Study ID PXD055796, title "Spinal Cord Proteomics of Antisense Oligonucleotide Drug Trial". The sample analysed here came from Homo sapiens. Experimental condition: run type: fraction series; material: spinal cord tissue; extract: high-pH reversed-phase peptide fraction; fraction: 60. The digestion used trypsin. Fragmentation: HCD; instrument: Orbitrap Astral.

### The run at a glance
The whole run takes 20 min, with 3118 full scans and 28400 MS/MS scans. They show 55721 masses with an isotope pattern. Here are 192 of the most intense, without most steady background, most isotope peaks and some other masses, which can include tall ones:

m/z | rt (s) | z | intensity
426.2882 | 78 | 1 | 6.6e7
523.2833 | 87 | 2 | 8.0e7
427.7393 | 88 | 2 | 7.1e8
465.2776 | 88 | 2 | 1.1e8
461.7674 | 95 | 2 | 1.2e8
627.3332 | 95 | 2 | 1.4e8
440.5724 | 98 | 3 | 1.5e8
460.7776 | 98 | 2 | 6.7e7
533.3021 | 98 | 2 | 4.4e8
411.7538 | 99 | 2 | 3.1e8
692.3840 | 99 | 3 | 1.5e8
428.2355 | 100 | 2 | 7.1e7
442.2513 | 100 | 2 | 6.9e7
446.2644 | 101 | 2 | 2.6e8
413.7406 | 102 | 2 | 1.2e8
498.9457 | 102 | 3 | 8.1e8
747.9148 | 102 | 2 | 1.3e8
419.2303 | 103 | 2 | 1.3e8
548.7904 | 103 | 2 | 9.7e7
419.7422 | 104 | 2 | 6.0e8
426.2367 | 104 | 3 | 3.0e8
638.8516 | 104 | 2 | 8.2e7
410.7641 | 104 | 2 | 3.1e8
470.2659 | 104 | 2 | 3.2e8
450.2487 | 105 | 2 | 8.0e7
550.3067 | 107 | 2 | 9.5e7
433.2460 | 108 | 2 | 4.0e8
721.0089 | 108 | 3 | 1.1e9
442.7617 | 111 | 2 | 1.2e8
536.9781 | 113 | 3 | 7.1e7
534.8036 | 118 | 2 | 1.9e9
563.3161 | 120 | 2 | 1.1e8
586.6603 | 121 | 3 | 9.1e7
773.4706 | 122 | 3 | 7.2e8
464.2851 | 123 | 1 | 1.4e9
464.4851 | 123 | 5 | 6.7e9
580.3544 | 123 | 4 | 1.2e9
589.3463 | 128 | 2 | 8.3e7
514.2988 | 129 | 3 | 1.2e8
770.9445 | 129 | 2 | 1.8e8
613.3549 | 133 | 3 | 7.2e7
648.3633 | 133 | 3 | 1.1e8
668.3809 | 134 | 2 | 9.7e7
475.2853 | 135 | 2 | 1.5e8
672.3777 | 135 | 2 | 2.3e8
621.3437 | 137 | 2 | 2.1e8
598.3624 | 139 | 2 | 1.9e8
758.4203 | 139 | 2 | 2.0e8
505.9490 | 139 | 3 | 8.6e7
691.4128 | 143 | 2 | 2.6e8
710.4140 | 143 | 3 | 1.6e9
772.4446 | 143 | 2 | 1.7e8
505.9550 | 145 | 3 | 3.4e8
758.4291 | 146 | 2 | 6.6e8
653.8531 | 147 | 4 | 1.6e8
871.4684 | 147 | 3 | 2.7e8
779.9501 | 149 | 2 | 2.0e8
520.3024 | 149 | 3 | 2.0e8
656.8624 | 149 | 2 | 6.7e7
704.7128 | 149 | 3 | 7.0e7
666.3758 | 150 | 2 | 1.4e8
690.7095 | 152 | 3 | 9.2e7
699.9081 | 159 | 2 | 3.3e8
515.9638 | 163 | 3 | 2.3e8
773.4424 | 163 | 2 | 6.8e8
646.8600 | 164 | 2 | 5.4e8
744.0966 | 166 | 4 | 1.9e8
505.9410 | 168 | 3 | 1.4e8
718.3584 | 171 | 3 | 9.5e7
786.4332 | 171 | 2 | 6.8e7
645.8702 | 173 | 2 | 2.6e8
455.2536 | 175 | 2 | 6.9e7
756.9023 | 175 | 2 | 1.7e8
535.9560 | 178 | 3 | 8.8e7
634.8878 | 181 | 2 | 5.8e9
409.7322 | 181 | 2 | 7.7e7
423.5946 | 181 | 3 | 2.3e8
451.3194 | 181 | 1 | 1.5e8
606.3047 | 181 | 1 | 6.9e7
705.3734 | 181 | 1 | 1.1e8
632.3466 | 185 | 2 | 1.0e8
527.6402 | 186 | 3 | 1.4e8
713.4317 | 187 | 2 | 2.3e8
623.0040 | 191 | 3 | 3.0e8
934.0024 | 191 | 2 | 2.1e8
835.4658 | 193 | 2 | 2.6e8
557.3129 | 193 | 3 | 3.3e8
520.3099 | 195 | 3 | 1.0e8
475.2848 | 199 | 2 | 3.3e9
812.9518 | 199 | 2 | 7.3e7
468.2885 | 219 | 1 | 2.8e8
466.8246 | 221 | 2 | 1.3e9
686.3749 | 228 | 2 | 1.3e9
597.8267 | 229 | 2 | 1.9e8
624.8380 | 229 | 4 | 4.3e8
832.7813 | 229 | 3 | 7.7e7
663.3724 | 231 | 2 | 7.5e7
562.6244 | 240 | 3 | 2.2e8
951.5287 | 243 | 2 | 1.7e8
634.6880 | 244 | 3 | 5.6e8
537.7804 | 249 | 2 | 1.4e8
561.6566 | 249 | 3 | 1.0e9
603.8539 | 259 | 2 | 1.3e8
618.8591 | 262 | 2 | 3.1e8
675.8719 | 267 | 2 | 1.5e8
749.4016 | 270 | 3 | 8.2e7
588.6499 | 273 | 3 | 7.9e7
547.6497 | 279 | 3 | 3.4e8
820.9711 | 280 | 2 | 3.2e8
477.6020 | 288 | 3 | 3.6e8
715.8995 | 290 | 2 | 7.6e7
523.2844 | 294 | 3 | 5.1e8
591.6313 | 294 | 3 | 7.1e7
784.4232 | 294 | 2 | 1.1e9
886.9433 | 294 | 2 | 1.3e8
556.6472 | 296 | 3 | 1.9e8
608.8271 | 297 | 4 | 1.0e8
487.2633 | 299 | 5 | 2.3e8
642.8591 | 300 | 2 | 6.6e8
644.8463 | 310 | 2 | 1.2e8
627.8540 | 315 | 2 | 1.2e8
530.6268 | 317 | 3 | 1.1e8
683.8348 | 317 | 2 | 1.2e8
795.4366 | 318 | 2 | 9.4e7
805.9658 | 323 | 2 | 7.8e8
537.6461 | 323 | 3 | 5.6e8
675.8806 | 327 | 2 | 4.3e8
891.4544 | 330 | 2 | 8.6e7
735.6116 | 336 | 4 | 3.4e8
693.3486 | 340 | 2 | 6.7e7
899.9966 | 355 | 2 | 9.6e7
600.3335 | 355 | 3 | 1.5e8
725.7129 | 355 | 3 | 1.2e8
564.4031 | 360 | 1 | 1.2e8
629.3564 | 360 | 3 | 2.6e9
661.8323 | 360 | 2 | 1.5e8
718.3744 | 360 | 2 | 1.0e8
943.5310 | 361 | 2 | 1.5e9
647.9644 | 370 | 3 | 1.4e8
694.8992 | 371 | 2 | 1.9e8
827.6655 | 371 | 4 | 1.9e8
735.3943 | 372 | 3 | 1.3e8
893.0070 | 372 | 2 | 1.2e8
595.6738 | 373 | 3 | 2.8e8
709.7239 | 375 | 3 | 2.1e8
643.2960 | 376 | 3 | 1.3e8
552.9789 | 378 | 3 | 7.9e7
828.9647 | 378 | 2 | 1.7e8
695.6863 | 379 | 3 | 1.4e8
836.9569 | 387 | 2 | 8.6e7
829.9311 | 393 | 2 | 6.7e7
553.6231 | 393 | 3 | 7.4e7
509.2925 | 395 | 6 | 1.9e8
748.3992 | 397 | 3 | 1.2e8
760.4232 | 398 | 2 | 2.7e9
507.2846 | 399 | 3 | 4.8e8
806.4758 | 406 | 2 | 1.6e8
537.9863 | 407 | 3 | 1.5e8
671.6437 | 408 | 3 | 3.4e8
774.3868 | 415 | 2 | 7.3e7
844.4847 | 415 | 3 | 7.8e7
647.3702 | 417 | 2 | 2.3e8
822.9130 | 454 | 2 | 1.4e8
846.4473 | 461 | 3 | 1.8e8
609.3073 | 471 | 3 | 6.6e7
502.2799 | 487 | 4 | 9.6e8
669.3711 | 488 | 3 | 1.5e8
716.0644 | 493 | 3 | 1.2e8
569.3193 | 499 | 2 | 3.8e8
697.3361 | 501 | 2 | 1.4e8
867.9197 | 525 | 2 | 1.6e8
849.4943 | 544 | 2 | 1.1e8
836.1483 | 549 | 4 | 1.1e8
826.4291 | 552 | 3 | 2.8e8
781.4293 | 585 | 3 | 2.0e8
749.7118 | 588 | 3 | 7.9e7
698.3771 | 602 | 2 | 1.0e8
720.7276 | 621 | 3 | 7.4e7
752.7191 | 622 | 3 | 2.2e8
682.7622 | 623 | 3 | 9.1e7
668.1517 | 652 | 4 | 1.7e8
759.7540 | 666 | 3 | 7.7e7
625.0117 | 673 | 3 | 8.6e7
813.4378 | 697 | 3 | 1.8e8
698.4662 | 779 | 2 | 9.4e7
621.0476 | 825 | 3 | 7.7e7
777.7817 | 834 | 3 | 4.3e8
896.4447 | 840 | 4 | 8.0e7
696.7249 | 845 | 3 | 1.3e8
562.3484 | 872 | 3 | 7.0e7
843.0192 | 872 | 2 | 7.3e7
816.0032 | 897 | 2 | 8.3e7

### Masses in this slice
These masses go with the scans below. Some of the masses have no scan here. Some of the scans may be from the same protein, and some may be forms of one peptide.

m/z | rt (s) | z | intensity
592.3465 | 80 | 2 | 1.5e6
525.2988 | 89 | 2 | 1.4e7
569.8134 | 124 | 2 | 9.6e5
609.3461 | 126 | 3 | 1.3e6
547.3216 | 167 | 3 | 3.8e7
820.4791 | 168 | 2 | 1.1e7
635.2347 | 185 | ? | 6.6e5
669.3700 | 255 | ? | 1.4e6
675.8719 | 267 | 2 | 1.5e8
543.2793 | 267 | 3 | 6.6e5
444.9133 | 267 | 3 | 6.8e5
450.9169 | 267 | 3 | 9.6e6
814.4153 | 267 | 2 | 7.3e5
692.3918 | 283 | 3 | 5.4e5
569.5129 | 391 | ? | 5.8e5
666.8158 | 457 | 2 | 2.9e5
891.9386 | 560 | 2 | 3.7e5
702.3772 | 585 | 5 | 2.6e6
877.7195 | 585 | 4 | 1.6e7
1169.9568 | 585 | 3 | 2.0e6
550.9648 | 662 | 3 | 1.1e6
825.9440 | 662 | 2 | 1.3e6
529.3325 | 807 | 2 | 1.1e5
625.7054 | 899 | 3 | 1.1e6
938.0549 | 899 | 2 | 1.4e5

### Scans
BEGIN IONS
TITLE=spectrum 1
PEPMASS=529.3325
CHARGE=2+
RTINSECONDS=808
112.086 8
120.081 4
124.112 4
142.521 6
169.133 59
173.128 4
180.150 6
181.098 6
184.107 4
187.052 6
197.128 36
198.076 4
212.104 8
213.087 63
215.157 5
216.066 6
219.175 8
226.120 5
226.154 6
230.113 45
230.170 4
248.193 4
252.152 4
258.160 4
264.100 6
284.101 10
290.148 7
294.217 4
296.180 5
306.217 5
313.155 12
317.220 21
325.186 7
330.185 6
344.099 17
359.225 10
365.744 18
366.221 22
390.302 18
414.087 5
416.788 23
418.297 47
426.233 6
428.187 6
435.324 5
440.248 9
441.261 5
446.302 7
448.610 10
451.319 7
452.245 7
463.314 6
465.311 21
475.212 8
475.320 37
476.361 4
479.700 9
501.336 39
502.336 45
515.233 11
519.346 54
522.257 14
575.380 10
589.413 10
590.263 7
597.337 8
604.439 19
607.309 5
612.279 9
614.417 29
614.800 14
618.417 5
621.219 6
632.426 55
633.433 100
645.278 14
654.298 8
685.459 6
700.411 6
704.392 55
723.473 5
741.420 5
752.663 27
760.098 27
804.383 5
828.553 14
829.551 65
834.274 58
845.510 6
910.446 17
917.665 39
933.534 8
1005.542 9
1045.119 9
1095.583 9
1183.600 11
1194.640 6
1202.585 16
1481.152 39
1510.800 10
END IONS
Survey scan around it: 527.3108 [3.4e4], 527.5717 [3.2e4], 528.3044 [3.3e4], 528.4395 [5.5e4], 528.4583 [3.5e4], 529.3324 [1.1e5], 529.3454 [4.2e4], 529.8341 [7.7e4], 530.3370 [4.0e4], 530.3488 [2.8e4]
Fragment matches: none made
Leading candidate: not identified

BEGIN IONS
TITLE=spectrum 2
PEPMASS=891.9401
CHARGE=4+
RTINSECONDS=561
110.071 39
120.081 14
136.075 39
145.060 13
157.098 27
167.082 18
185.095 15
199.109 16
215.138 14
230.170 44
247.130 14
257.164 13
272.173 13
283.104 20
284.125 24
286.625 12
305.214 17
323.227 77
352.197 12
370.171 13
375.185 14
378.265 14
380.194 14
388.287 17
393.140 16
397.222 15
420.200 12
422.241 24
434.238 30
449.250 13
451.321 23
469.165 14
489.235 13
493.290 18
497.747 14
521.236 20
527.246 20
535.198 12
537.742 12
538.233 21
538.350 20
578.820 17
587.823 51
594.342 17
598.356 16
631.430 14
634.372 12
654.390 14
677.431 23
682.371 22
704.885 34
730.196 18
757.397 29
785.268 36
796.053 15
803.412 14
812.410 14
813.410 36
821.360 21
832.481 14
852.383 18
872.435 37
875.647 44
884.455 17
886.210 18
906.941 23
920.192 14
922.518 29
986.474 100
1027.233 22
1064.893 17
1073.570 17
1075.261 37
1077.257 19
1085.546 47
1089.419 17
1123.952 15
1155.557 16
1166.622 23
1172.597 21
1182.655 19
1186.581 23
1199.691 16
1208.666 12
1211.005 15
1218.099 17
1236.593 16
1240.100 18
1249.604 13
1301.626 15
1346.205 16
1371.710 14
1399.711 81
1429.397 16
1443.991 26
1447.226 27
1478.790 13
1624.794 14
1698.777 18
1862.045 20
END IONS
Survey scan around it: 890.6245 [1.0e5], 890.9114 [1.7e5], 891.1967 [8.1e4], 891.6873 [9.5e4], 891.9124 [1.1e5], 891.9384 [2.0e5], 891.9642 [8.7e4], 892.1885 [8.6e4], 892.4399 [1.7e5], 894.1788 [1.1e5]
Fragment matches:
y1: 451.321
y2: 538.350
y4: 813.410
y5: 884.455
y8: 1186.581
y22²⁺: 1240.100
b2: 493.290
b3: 594.342
b4: 757.397
b5: 872.435
b6: 986.474
b7: 1085.546
y6-H2O²⁺: 497.747
a1: 378.265
internal PGE: 284.125
internal YDN: 393.140
imm Y: 136.075
whole tag: 305.214
Leading candidate: [TMTpro]-TSTYDNVPSLPGSPGEEASALSSQAC[Carbamidomethyl]DSK[TMTpro] picked at isotope +1 [fairly confident, 90%]

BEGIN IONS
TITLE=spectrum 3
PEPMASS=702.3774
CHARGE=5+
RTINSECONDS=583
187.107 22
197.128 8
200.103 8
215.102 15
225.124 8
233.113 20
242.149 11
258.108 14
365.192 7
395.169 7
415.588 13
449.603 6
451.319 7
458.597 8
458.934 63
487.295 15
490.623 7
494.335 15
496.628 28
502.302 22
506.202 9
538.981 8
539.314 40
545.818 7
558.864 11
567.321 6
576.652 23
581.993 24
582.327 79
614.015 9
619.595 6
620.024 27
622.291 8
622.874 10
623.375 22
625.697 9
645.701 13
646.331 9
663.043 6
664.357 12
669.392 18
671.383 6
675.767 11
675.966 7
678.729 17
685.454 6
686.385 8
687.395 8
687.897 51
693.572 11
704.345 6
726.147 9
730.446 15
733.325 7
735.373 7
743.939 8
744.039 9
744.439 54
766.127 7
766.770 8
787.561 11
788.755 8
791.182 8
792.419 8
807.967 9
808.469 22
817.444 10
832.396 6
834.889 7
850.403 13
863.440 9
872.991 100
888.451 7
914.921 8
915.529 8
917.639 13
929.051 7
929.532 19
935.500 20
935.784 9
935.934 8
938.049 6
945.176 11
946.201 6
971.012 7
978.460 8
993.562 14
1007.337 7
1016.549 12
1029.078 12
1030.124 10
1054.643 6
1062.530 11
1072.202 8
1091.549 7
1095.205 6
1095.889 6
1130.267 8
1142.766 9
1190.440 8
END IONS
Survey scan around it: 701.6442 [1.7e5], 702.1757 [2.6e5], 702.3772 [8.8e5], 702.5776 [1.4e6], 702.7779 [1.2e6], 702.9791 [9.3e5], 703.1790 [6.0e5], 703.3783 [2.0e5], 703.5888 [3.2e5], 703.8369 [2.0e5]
Fragment matches:
y2: 233.113
b3²⁺: 494.335
b5²⁺: 623.375
b6²⁺: 687.897
b6³⁺: 458.934
b7²⁺: 744.439
b7³⁺: 496.628
b8²⁺: 808.469
b8³⁺: 539.314
b9²⁺: 872.991
b9³⁺: 582.327
b10²⁺: 929.532
b10³⁺: 620.024
b11²⁺: 993.562
b12²⁺: 1029.078
b12³⁺: 686.385
b14³⁺: 766.770
b20³⁺: 1016.549
y2-H2O: 215.102
internal QA: 200.103
internal IQ: 242.149
internal QE: 258.108
internal QHV: 365.192
internal EQH: 395.169
Leading candidate: [TMTpro]-K[TMTpro]LHEEEIQELQAQIQEQHVQIDVD [confident, 99%]

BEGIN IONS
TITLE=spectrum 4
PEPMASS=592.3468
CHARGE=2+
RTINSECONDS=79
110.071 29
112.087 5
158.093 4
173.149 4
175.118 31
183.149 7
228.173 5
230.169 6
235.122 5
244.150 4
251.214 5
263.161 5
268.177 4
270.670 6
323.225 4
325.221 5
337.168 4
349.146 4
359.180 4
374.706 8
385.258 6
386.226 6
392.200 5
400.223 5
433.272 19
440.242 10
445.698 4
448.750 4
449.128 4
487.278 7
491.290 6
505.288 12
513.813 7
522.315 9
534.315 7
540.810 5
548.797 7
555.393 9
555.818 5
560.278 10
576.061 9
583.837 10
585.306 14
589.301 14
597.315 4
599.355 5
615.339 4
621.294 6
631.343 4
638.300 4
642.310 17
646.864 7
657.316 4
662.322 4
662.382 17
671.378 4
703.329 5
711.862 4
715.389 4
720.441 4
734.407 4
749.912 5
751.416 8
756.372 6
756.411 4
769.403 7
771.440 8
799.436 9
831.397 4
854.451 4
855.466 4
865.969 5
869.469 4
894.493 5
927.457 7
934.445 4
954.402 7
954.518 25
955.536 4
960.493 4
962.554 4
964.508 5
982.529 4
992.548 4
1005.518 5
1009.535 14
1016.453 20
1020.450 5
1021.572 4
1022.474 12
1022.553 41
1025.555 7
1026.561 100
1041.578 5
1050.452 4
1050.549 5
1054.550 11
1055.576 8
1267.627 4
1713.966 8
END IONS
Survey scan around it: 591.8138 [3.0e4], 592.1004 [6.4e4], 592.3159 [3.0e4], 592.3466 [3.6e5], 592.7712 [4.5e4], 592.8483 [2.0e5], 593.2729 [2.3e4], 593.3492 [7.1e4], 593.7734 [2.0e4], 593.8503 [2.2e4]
Fragment matches:
y1: 175.118
y3: 385.258
y4: 522.315
y6: 751.416
b1: 433.272
b2: 534.315
b3: 662.382
b4: 799.436
b4²⁺: 400.223
b5²⁺: 448.750
b6²⁺: 505.288
y1-NH3: 158.093
y6-NH3: 734.407
b5-NH3²⁺: 440.242
b6-NH3: 992.548
a4: 771.440
precursor-NH3²⁺: 583.837
imm H: 110.071
imm R-NH3: 112.087
Leading candidate: [TMTpro]-QTQHPIR [fairly confident, 95%]

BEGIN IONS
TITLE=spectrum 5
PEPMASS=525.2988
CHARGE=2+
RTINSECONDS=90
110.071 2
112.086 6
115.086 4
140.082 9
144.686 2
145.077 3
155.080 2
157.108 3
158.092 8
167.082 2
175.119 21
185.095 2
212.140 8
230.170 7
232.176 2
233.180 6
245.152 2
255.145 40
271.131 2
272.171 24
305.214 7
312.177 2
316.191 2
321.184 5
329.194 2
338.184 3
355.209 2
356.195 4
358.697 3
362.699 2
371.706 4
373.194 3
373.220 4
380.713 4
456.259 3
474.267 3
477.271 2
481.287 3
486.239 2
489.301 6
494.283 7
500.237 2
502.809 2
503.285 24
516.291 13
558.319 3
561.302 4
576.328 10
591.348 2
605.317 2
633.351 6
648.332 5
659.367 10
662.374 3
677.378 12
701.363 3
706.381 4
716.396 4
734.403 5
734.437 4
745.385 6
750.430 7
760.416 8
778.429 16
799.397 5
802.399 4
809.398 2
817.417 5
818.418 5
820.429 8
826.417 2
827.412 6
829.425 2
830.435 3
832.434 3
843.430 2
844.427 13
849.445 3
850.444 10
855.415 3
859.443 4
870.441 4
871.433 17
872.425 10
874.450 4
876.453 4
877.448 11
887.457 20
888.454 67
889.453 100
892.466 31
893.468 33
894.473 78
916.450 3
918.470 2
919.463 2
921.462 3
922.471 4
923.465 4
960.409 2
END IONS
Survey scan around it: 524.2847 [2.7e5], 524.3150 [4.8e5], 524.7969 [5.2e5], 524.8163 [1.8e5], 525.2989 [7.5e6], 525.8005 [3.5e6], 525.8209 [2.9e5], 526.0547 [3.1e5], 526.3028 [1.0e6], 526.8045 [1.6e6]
Fragment matches:
y1: 175.119
y2: 272.171
y3: 373.220
y4: 474.267
y5: 561.302
y6: 648.332
b2: 489.301
b3: 576.328
b4: 677.378
b5: 778.429
y1-H2O: 157.108
y1-NH3: 158.092
y2-NH3: 255.145
y3-H2O: 355.209
y3-NH3: 356.195
y4-H2O: 456.259
b3-H2O: 558.319
b4-H2O: 659.367
b5-H2O: 760.416
a5: 750.430
precursor-H2O²⁺: 516.291
imm R-NH3: 112.086
whole tag: 305.214
Leading candidate: [TMTpro]-PSSTTPR [confident, 99%]

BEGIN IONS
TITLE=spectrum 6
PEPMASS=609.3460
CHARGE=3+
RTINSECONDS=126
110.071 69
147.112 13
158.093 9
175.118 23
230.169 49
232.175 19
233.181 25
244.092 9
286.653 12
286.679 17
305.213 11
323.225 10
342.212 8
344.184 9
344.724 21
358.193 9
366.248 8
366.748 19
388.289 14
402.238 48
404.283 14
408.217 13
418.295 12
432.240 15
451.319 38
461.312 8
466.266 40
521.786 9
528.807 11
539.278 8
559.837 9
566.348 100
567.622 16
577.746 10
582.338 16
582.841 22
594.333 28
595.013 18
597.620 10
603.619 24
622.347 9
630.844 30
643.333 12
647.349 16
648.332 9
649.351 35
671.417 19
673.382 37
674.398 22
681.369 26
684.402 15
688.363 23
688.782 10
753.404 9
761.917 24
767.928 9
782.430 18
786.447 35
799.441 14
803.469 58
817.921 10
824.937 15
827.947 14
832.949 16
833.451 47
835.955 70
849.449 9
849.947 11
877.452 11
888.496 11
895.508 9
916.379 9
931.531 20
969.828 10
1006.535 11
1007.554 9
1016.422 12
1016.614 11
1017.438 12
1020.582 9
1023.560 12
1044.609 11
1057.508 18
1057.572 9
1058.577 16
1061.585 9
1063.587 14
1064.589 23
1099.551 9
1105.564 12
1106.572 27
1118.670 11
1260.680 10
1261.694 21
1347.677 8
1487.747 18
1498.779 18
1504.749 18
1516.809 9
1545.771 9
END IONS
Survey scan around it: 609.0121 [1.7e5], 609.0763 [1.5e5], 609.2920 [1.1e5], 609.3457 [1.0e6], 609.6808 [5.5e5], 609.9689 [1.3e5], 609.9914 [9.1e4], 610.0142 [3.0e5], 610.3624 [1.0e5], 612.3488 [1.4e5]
Fragment matches:
y1: 451.319
y2: 566.348
y3: 681.369
y4: 782.430
y5: 895.508
y6: 1023.560
b1: 461.312
b3²⁺: 344.724
b4: 803.469
b4²⁺: 402.238
b5: 931.531
b5²⁺: 466.266
b6: 1044.609
b8: 1260.680
b8²⁺: 630.844
b9²⁺: 688.363
y6-NH3: 1006.535
b2-NH3²⁺: 286.679
b3-NH3: 671.417
b4-NH3: 786.447
a6: 1016.614
whole tag: 305.213
Leading candidate: [TMTpro]-RQVDQLTN[Deamidated]DK[TMTpro] [confident, 99%]

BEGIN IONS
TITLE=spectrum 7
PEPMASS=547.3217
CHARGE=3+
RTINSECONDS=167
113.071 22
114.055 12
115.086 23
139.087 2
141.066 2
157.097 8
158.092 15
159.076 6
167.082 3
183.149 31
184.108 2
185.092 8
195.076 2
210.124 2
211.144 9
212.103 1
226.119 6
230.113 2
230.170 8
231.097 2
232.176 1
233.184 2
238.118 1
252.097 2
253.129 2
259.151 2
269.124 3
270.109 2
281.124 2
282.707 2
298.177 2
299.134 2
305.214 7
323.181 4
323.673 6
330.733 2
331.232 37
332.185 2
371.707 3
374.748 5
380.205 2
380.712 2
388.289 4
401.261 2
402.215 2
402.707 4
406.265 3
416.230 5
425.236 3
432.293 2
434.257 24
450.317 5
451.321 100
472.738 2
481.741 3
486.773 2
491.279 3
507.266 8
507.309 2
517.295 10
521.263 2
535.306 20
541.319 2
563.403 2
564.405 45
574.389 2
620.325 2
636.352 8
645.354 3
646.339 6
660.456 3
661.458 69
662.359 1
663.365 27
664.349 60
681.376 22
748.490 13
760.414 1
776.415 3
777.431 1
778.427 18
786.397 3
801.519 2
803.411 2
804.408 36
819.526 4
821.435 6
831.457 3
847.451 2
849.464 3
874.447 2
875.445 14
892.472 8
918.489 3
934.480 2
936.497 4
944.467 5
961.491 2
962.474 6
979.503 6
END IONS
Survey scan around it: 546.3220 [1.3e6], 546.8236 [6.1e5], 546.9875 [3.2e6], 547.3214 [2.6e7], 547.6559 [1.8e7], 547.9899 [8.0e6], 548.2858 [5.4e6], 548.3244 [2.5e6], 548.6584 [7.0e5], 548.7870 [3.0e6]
Fragment matches:
y1: 451.321
y2: 564.405
y2²⁺: 282.707
y3: 661.458
y3²⁺: 331.232
y4: 748.490
y4²⁺: 374.748
y5: 819.526
b1: 434.257
b2: 535.306
b3: 664.349
b4: 821.435
b5: 892.472
b6: 979.503
y5-H2O: 801.519
y5-H2O²⁺: 401.261
b2-H2O: 517.295
b3-H2O: 646.339
b4-NH3: 804.408
b4-H2O²⁺: 402.215
b4-NH3²⁺: 402.707
b5-NH3: 875.445
b6-H2O: 961.491
b6-NH3: 962.474
b6-NH3²⁺: 481.741
a1: 406.265
a2: 507.309
a3: 636.352
precursor-H2O³⁺: 541.319
internal AS-H2O: 141.066
internal SP-CO: 157.097
internal AS: 159.076
internal SP-H2O: 167.082
internal PI-CO: 183.149
internal SP: 185.092
internal PI: 211.144
internal TE: 231.097
internal SPI: 298.177
whole tag: 305.214
Leading candidate: [TMTpro]-ETER[Deamidated]ASPIK[TMTpro] [fairly confident, 90%]

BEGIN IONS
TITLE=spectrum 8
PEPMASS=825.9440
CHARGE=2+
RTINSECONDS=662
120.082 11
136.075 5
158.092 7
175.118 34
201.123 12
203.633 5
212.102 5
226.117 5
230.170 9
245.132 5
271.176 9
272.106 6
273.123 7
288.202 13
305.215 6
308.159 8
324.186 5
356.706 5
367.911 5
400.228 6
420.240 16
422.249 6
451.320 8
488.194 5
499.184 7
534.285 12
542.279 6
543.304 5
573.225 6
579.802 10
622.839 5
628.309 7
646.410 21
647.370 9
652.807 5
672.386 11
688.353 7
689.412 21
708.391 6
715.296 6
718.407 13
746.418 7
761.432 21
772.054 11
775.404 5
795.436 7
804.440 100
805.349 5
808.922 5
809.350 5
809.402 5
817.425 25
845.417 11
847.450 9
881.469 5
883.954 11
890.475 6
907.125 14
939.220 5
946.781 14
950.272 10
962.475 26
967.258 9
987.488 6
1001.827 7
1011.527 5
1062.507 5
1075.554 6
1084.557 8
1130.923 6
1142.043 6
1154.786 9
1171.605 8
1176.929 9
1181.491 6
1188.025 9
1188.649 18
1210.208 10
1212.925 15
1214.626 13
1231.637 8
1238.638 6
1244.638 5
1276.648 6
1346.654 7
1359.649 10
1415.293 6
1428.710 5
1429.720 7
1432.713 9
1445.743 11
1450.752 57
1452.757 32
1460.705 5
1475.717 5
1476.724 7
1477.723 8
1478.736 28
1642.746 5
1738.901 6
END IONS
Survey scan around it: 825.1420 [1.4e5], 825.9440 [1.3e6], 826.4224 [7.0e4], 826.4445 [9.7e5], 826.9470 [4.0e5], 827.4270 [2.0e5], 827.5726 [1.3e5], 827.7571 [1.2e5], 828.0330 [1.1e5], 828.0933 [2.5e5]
Fragment matches:
y1: 175.118
y2: 288.202
y5: 689.412
y6: 804.440
y10: 1231.637
b1: 420.240
b2: 534.285
b3: 647.370
b4: 718.407
b5: 847.450
b6: 962.475
b7: 1075.554
y1-NH3: 158.092
y2-NH3: 271.176
y5-NH3: 672.386
y8-NH3: 987.488
y10-NH3: 1214.626
b9-NH3: 1346.654
precursor-NH3²⁺: 817.425
whole tag: 305.215
Leading candidate: [TMTpro]-DNLAEDIMR[Deamidated]LR [fairly confident, 85%]

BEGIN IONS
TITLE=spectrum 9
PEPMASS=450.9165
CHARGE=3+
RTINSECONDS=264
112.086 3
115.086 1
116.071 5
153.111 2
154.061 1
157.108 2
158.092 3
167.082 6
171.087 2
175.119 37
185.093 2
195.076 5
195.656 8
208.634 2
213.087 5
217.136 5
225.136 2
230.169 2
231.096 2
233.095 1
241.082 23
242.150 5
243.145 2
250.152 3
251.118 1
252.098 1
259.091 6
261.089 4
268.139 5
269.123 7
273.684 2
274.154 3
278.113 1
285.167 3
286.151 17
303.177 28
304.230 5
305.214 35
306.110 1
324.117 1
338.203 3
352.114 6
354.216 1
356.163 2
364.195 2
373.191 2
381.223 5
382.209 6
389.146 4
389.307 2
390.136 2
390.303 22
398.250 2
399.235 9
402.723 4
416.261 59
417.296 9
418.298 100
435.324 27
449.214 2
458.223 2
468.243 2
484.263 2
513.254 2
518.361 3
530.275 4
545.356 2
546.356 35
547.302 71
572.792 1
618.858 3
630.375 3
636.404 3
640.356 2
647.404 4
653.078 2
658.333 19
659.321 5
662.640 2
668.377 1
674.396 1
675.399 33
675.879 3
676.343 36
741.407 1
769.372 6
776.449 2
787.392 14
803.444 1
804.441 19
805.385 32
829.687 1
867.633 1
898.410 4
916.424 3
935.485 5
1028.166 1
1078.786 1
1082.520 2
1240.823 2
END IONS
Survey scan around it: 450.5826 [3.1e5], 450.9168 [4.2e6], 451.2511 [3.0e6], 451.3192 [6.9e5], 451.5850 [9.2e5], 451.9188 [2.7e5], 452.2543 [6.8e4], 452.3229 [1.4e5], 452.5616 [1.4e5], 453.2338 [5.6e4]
Fragment matches:
y1: 175.119
y2: 303.177
y3: 416.261
y3²⁺: 208.634
y4: 547.302
y4²⁺: 274.154
y5: 676.343
y6: 805.385
b1: 418.298
b2: 546.356
b3: 675.399
b4: 804.441
b5: 935.485
y1-H2O: 157.108
y1-NH3: 158.092
y2-H2O: 285.167
y2-NH3: 286.151
y3-H2O: 398.250
y3-NH3: 399.235
y4-NH3: 530.275
y5-H2O: 658.333
y5-NH3: 659.321
y7-NH3: 916.424
y7-H2O²⁺: 458.223
a1: 390.303
a2: 518.361
a3: 647.404
a4: 776.449
internal EE-CO: 231.096
internal EM-CO: 233.095
internal EE-H2O: 241.082
internal LQ: 242.150
internal EE: 259.091
internal EM: 261.089
internal MLQ: 373.191
internal EEM: 390.136
imm R-NH3: 112.086
whole tag: 305.214
Leading candidate: [TMTpro]-LQEEMLQR [confident, 99%]

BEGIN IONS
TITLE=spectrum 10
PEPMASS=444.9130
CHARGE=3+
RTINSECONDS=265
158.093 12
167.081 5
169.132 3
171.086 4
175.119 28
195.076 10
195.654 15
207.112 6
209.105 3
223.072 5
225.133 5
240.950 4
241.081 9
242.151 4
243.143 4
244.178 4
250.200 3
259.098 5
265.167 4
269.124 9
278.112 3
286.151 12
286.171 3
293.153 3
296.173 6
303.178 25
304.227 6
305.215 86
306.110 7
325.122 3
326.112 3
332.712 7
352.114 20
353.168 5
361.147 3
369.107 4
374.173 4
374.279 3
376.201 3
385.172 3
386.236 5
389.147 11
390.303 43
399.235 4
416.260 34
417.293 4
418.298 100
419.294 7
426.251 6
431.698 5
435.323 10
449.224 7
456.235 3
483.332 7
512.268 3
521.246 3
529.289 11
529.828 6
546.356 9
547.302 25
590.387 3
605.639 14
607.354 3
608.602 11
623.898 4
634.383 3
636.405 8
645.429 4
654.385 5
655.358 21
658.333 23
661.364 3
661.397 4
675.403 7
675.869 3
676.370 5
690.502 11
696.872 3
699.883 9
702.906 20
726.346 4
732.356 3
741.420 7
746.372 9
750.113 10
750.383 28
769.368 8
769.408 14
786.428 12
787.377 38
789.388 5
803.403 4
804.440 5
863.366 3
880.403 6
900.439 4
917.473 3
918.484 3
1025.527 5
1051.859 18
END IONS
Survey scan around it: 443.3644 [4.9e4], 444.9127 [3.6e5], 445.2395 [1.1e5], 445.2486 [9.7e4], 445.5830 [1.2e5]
Compared with scan 9, the neutral mass is about 18.01 Da lighter. Shared peaks include scan 9's b1, b2, b3, y1, y2, y3 and y4. Shifted by that mass: that scan's b4 to 786.428, b5 to 917.473, y5 to 658.333, y6 to 787.377.
Fragment matches:
y1: 175.119
y2: 303.178
y3: 416.260
y4: 547.302
y5: 658.333
y6: 787.377
b1: 418.298
b2: 546.356
b3: 675.403
b4: 786.428
b5: 917.473
y1-NH3: 158.093
y2-NH3: 286.151
y3-NH3: 399.235
y4-H2O: 529.289
y6-H2O: 769.368
b4-NH3: 769.408
b5-NH3: 900.439
a1: 390.303
internal EE[Dehydrated]-H2O: 223.072
internal EE[Dehydrated]: 241.081
internal LQ: 242.151
whole tag: 305.215
b5 iso1: 918.484
Leading candidate: [TMTpro]-LQEE[Dehydrated]MLQR [fairly confident, 90%]

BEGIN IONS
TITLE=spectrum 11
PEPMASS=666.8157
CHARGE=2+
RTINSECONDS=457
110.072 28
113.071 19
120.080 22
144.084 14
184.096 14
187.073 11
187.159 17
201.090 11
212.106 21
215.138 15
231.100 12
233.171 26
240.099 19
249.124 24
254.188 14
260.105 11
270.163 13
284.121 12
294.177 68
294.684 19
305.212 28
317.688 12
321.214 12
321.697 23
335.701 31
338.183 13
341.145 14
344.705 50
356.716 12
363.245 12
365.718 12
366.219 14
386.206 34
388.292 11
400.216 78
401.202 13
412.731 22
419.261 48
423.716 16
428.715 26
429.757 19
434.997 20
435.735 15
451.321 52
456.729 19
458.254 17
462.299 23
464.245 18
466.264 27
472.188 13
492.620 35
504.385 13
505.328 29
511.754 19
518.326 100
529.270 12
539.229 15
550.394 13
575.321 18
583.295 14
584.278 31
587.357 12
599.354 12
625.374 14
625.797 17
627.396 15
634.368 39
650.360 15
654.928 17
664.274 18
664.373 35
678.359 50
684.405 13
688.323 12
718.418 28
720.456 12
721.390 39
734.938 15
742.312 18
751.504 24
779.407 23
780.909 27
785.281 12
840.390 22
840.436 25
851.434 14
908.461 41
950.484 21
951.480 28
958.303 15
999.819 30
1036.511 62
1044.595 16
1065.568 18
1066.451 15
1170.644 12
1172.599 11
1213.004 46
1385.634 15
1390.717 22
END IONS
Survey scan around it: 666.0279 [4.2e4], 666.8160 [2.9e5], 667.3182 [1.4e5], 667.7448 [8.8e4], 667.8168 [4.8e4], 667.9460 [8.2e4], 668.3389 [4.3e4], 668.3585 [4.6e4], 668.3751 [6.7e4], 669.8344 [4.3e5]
Fragment matches:
b1: 419.261
b2: 518.326
b3: 678.359
b4: 779.407
b5: 908.461
b7: 1036.511
a3: 650.360
imm F: 120.080
Leading candidate: [TMTpro]-NVC[Carbamidomethyl]TEAGMF [fairly confident, 95%]

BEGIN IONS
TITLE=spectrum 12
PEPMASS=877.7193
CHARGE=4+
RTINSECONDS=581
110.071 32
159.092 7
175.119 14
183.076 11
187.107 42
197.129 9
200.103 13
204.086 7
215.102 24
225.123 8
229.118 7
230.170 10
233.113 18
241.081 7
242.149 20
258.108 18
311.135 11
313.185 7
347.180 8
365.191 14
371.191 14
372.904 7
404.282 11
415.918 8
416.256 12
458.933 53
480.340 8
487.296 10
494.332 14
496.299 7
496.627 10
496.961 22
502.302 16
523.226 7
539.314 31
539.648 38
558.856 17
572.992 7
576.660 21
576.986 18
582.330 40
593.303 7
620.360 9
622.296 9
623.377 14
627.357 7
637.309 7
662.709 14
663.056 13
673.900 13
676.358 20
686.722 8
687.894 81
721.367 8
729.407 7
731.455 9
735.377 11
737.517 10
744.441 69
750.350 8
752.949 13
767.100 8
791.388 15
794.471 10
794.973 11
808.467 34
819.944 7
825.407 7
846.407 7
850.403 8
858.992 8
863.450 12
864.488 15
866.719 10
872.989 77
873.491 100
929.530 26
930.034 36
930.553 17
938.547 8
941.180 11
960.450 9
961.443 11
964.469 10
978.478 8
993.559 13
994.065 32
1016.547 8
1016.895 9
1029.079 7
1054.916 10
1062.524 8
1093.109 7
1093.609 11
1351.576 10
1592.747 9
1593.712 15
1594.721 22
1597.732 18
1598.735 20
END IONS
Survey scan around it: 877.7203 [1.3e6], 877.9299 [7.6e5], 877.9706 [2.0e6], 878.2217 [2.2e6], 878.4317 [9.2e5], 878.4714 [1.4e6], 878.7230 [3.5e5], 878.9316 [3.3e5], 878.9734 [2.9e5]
The same neutral mass as scan 3, at another charge and at about the same time. Shared peaks include scan 3's b8³⁺, b9²⁺, b9³⁺, b10²⁺, b11²⁺, b12²⁺, b20³⁺ and y2.
Fragment matches:
y2: 233.113
y7: 825.407
b1: 737.517
b3²⁺: 494.332
b4²⁺: 558.856
b4³⁺: 372.904
b5²⁺: 623.377
b5³⁺: 415.918
b6²⁺: 687.894
b6³⁺: 458.933
b7²⁺: 744.441
b7³⁺: 496.627
b8²⁺: 808.467
b8³⁺: 539.314
b9²⁺: 872.989
b9³⁺: 582.330
b10²⁺: 929.530
b11²⁺: 993.559
b11³⁺: 662.709
b12²⁺: 1029.079
b13²⁺: 1093.109
b20³⁺: 1016.547
y2-H2O: 215.102
internal LQA: 313.185
internal QHV: 365.191
internal EIQ: 371.191
internal QEQH: 523.226
imm H: 110.071
b5³⁺ iso1: 416.256
b8³⁺ iso1: 539.648
b9²⁺ iso1: 873.491
b10²⁺ iso1: 930.034
b13²⁺ iso1: 1093.609
Leading candidate: [TMTpro]-K[TMTpro]LHEEEIQELQAQIQEQHVQIDVD [confident, 99%]

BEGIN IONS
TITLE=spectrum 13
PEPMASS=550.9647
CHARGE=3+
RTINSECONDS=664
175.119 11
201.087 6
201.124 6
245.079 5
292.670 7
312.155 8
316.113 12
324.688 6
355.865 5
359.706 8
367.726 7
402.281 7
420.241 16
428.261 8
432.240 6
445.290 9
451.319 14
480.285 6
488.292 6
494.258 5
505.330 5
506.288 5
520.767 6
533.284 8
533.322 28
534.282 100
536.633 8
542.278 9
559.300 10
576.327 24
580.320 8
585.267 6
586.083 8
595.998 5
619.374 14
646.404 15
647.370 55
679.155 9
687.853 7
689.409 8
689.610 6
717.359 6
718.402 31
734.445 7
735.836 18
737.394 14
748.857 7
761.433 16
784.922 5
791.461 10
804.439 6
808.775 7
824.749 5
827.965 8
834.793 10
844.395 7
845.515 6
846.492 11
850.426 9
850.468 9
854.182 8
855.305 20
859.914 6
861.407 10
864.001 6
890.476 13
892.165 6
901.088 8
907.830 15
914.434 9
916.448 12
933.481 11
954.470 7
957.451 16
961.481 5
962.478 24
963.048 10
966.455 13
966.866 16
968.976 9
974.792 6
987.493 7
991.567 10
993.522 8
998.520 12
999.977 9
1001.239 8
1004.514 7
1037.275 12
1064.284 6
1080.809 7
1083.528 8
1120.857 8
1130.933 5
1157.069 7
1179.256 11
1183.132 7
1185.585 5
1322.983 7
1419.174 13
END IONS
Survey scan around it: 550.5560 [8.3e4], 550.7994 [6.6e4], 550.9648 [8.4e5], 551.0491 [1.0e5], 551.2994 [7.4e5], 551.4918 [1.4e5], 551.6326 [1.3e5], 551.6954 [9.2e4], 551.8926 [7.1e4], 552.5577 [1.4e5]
Same neutral mass as scan 8, at another charge and at about the same time. The peaks in common include scan 8's b1, b2, b3, b4, b6, y1, y5 and y6.
Fragment matches:
y1: 175.119
y3: 445.290
y4: 576.327
y5: 689.409
y6: 804.439
y7: 933.481
y8: 1004.514
y9²⁺: 559.300
b1: 420.241
b2: 534.282
b3: 647.370
b4: 718.402
b6: 962.478
y3-NH3: 428.261
y7-NH3: 916.448
y8-NH3: 987.493
y8-NH3²⁺: 494.258
a2: 506.288
a3: 619.374
internal AED: 316.113
Leading candidate: [TMTpro]-DNLAEDIMR[Deamidated]LR [fairly confident, 90%]

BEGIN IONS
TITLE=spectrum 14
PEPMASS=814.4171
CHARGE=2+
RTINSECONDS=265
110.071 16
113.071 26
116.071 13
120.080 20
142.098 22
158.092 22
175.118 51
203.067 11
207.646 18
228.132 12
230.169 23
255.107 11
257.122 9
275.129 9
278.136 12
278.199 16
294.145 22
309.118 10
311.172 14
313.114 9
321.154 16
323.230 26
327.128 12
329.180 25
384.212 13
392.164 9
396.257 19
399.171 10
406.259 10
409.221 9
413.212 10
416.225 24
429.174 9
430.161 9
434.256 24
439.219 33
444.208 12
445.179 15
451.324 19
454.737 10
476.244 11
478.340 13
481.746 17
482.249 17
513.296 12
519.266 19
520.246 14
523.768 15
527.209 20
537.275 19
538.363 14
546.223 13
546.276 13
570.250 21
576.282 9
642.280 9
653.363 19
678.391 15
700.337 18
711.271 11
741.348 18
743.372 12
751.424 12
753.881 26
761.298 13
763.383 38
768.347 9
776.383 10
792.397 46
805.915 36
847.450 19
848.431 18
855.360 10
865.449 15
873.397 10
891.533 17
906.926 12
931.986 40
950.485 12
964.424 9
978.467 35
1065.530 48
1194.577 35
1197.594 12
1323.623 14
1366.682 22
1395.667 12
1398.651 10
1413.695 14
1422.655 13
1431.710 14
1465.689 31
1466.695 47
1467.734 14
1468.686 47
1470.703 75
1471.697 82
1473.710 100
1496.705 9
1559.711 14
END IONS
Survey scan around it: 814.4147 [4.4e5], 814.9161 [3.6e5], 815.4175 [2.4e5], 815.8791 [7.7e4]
Fragment matches:
y1: 175.118
y3: 409.221
y4: 537.275
y7: 865.449
y9: 1065.530
y10: 1194.577
b1: 434.256
b4: 763.383
b6: 978.467
y1-NH3: 158.092
y4-H2O: 519.266
y4-NH3: 520.246
y7-H2O: 847.450
y7-NH3: 848.431
a1: 406.259
internal NTL-H2O: 311.172
internal NTL: 329.180
imm F: 120.080
Leading candidate: [TMTpro]-EEAENTLQSFR [confident, 99%]

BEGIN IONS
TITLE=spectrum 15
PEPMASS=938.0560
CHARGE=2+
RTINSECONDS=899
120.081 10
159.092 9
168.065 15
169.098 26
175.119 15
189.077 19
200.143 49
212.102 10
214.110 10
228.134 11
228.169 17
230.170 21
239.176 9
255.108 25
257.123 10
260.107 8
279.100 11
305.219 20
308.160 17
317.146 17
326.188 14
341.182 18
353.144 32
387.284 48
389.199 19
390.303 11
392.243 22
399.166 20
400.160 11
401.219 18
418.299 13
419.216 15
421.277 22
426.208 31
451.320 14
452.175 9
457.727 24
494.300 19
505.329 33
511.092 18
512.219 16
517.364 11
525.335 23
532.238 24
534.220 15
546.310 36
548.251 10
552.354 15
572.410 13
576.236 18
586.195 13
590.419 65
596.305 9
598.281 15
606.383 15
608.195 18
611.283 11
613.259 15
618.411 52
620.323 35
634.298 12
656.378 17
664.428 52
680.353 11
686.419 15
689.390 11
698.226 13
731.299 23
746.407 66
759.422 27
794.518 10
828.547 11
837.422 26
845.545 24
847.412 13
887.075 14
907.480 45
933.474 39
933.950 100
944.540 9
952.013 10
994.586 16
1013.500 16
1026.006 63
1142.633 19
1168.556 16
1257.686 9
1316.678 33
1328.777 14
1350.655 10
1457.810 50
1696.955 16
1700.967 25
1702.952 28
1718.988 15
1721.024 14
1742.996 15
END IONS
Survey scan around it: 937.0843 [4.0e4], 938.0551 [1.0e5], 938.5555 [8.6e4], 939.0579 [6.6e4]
Fragment matches:
y1: 175.119
y6: 689.390
y11: 1257.686
y13: 1457.810
b1: 418.299
b2: 505.329
b3: 618.411
b5: 828.547
b13: 1700.967
y8-NH3: 933.474
y10-H2O: 1142.633
a1: 390.303
a3: 590.419
imm F: 120.081
Leading candidate: [TMTpro]-ISLPLPNFSSLNLR [fairly confident, 90%]

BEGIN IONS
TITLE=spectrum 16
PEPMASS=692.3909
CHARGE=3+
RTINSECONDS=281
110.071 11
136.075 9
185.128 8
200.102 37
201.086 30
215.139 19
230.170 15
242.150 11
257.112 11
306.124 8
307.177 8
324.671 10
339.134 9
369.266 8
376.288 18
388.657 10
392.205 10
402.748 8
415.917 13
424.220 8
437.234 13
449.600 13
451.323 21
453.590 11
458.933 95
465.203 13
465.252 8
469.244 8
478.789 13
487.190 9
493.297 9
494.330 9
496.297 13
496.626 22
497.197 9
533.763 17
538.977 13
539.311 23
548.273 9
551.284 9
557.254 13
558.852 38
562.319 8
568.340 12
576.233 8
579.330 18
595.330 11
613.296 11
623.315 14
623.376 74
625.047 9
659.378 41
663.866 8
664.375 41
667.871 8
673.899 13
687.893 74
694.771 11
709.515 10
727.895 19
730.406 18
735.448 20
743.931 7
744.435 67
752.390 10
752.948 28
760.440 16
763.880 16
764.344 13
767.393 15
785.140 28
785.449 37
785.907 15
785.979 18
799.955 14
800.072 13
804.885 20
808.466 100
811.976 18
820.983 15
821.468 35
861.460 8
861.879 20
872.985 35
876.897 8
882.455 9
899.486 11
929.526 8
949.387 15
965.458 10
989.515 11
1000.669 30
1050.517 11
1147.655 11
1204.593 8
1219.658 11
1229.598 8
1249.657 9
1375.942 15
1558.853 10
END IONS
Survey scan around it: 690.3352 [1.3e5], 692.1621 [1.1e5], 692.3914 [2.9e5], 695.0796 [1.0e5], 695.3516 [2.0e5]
Relative to scan 12, this peptide measures about 1432.70 Da lighter. The peaks in common include that scan's b3²⁺, b4²⁺, b5²⁺, b6²⁺, b7²⁺, b8²⁺, b9²⁺ and b10²⁺.
Fragment matches:
b3²⁺: 494.330
b4²⁺: 558.852
b5²⁺: 623.376
b6²⁺: 687.893
b7²⁺: 744.435
b8²⁺: 808.466
b9²⁺: 872.985
b10²⁺: 929.526
y2-H2O: 200.102
y2-NH3: 201.086
b8-NH3²⁺: 799.955
a1: 709.515
imm H: 110.071
Leading candidate: [TMTpro]-K[TMTpro]LHEEEIQELQA [confident, 99%]

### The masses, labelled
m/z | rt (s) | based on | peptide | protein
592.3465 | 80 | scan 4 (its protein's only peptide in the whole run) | [TMTpro]-QTQHPIR | GPI (rests on one peptide)
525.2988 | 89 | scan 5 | [TMTpro]-PSSTTPR | MAP4
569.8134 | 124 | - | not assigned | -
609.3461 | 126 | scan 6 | [TMTpro]-RQVDQLTN[Deamidated]DK[TMTpro] | VIM
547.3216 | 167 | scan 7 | [TMTpro]-ETER[Deamidated]ASPIK[TMTpro] | MAP4
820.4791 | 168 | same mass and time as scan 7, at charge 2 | [TMTpro]-ETER[Deamidated]ASPIK[TMTpro] | MAP4
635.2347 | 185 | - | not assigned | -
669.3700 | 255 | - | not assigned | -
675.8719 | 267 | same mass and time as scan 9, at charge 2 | [TMTpro]-LQEEMLQR | VIM
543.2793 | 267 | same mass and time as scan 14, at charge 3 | [TMTpro]-EEAENTLQSFR | VIM
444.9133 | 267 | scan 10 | [TMTpro]-LQEE[Dehydrated]MLQR | VIM
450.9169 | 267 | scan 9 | [TMTpro]-LQEEMLQR | VIM
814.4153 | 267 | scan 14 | [TMTpro]-EEAENTLQSFR | VIM
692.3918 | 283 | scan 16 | [TMTpro]-K[TMTpro]LHEEEIQELQA | VIM
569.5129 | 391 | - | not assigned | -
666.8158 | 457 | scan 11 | [TMTpro]-NVC[Carbamidomethyl]TEAGMF | PSMC6
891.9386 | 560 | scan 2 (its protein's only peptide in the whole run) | [TMTpro]-TSTYDNVPSLPGSPGEEASALSSQAC[Carbamidomethyl]DSK[TMTpro] picked at isotope +1 | ARHGAP25 (rests on one peptide)
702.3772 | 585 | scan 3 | [TMTpro]-K[TMTpro]LHEEEIQELQAQIQEQHVQIDVD | VIM
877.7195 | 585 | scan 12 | [TMTpro]-K[TMTpro]LHEEEIQELQAQIQEQHVQIDVD | VIM
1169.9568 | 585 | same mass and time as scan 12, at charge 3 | [TMTpro]-K[TMTpro]LHEEEIQELQAQIQEQHVQIDVD | VIM
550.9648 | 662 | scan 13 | [TMTpro]-DNLAEDIMR[Deamidated]LR | VIM
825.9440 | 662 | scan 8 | [TMTpro]-DNLAEDIMR[Deamidated]LR | VIM
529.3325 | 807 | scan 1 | not assigned | -
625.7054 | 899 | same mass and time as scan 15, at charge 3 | [TMTpro]-ISLPLPNFSSLNLR | VIM
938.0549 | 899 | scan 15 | [TMTpro]-ISLPLPNFSSLNLR | VIM

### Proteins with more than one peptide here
- Scans 3, 6, 8, 9, 10, 12, 13, 14, 15 and 16: 7 peptides of Vimentin (VIM, P08670). These scans cover residues 159-168, 176-186, 189-207, 236-259 and 411-424 of its 466 residues.
- Scans 5 and 7: 2 peptides of Microtubule-associated protein 4 (MAP4, P27816). These scans cover residues 353-361 and 913-919 of its 1152 residues.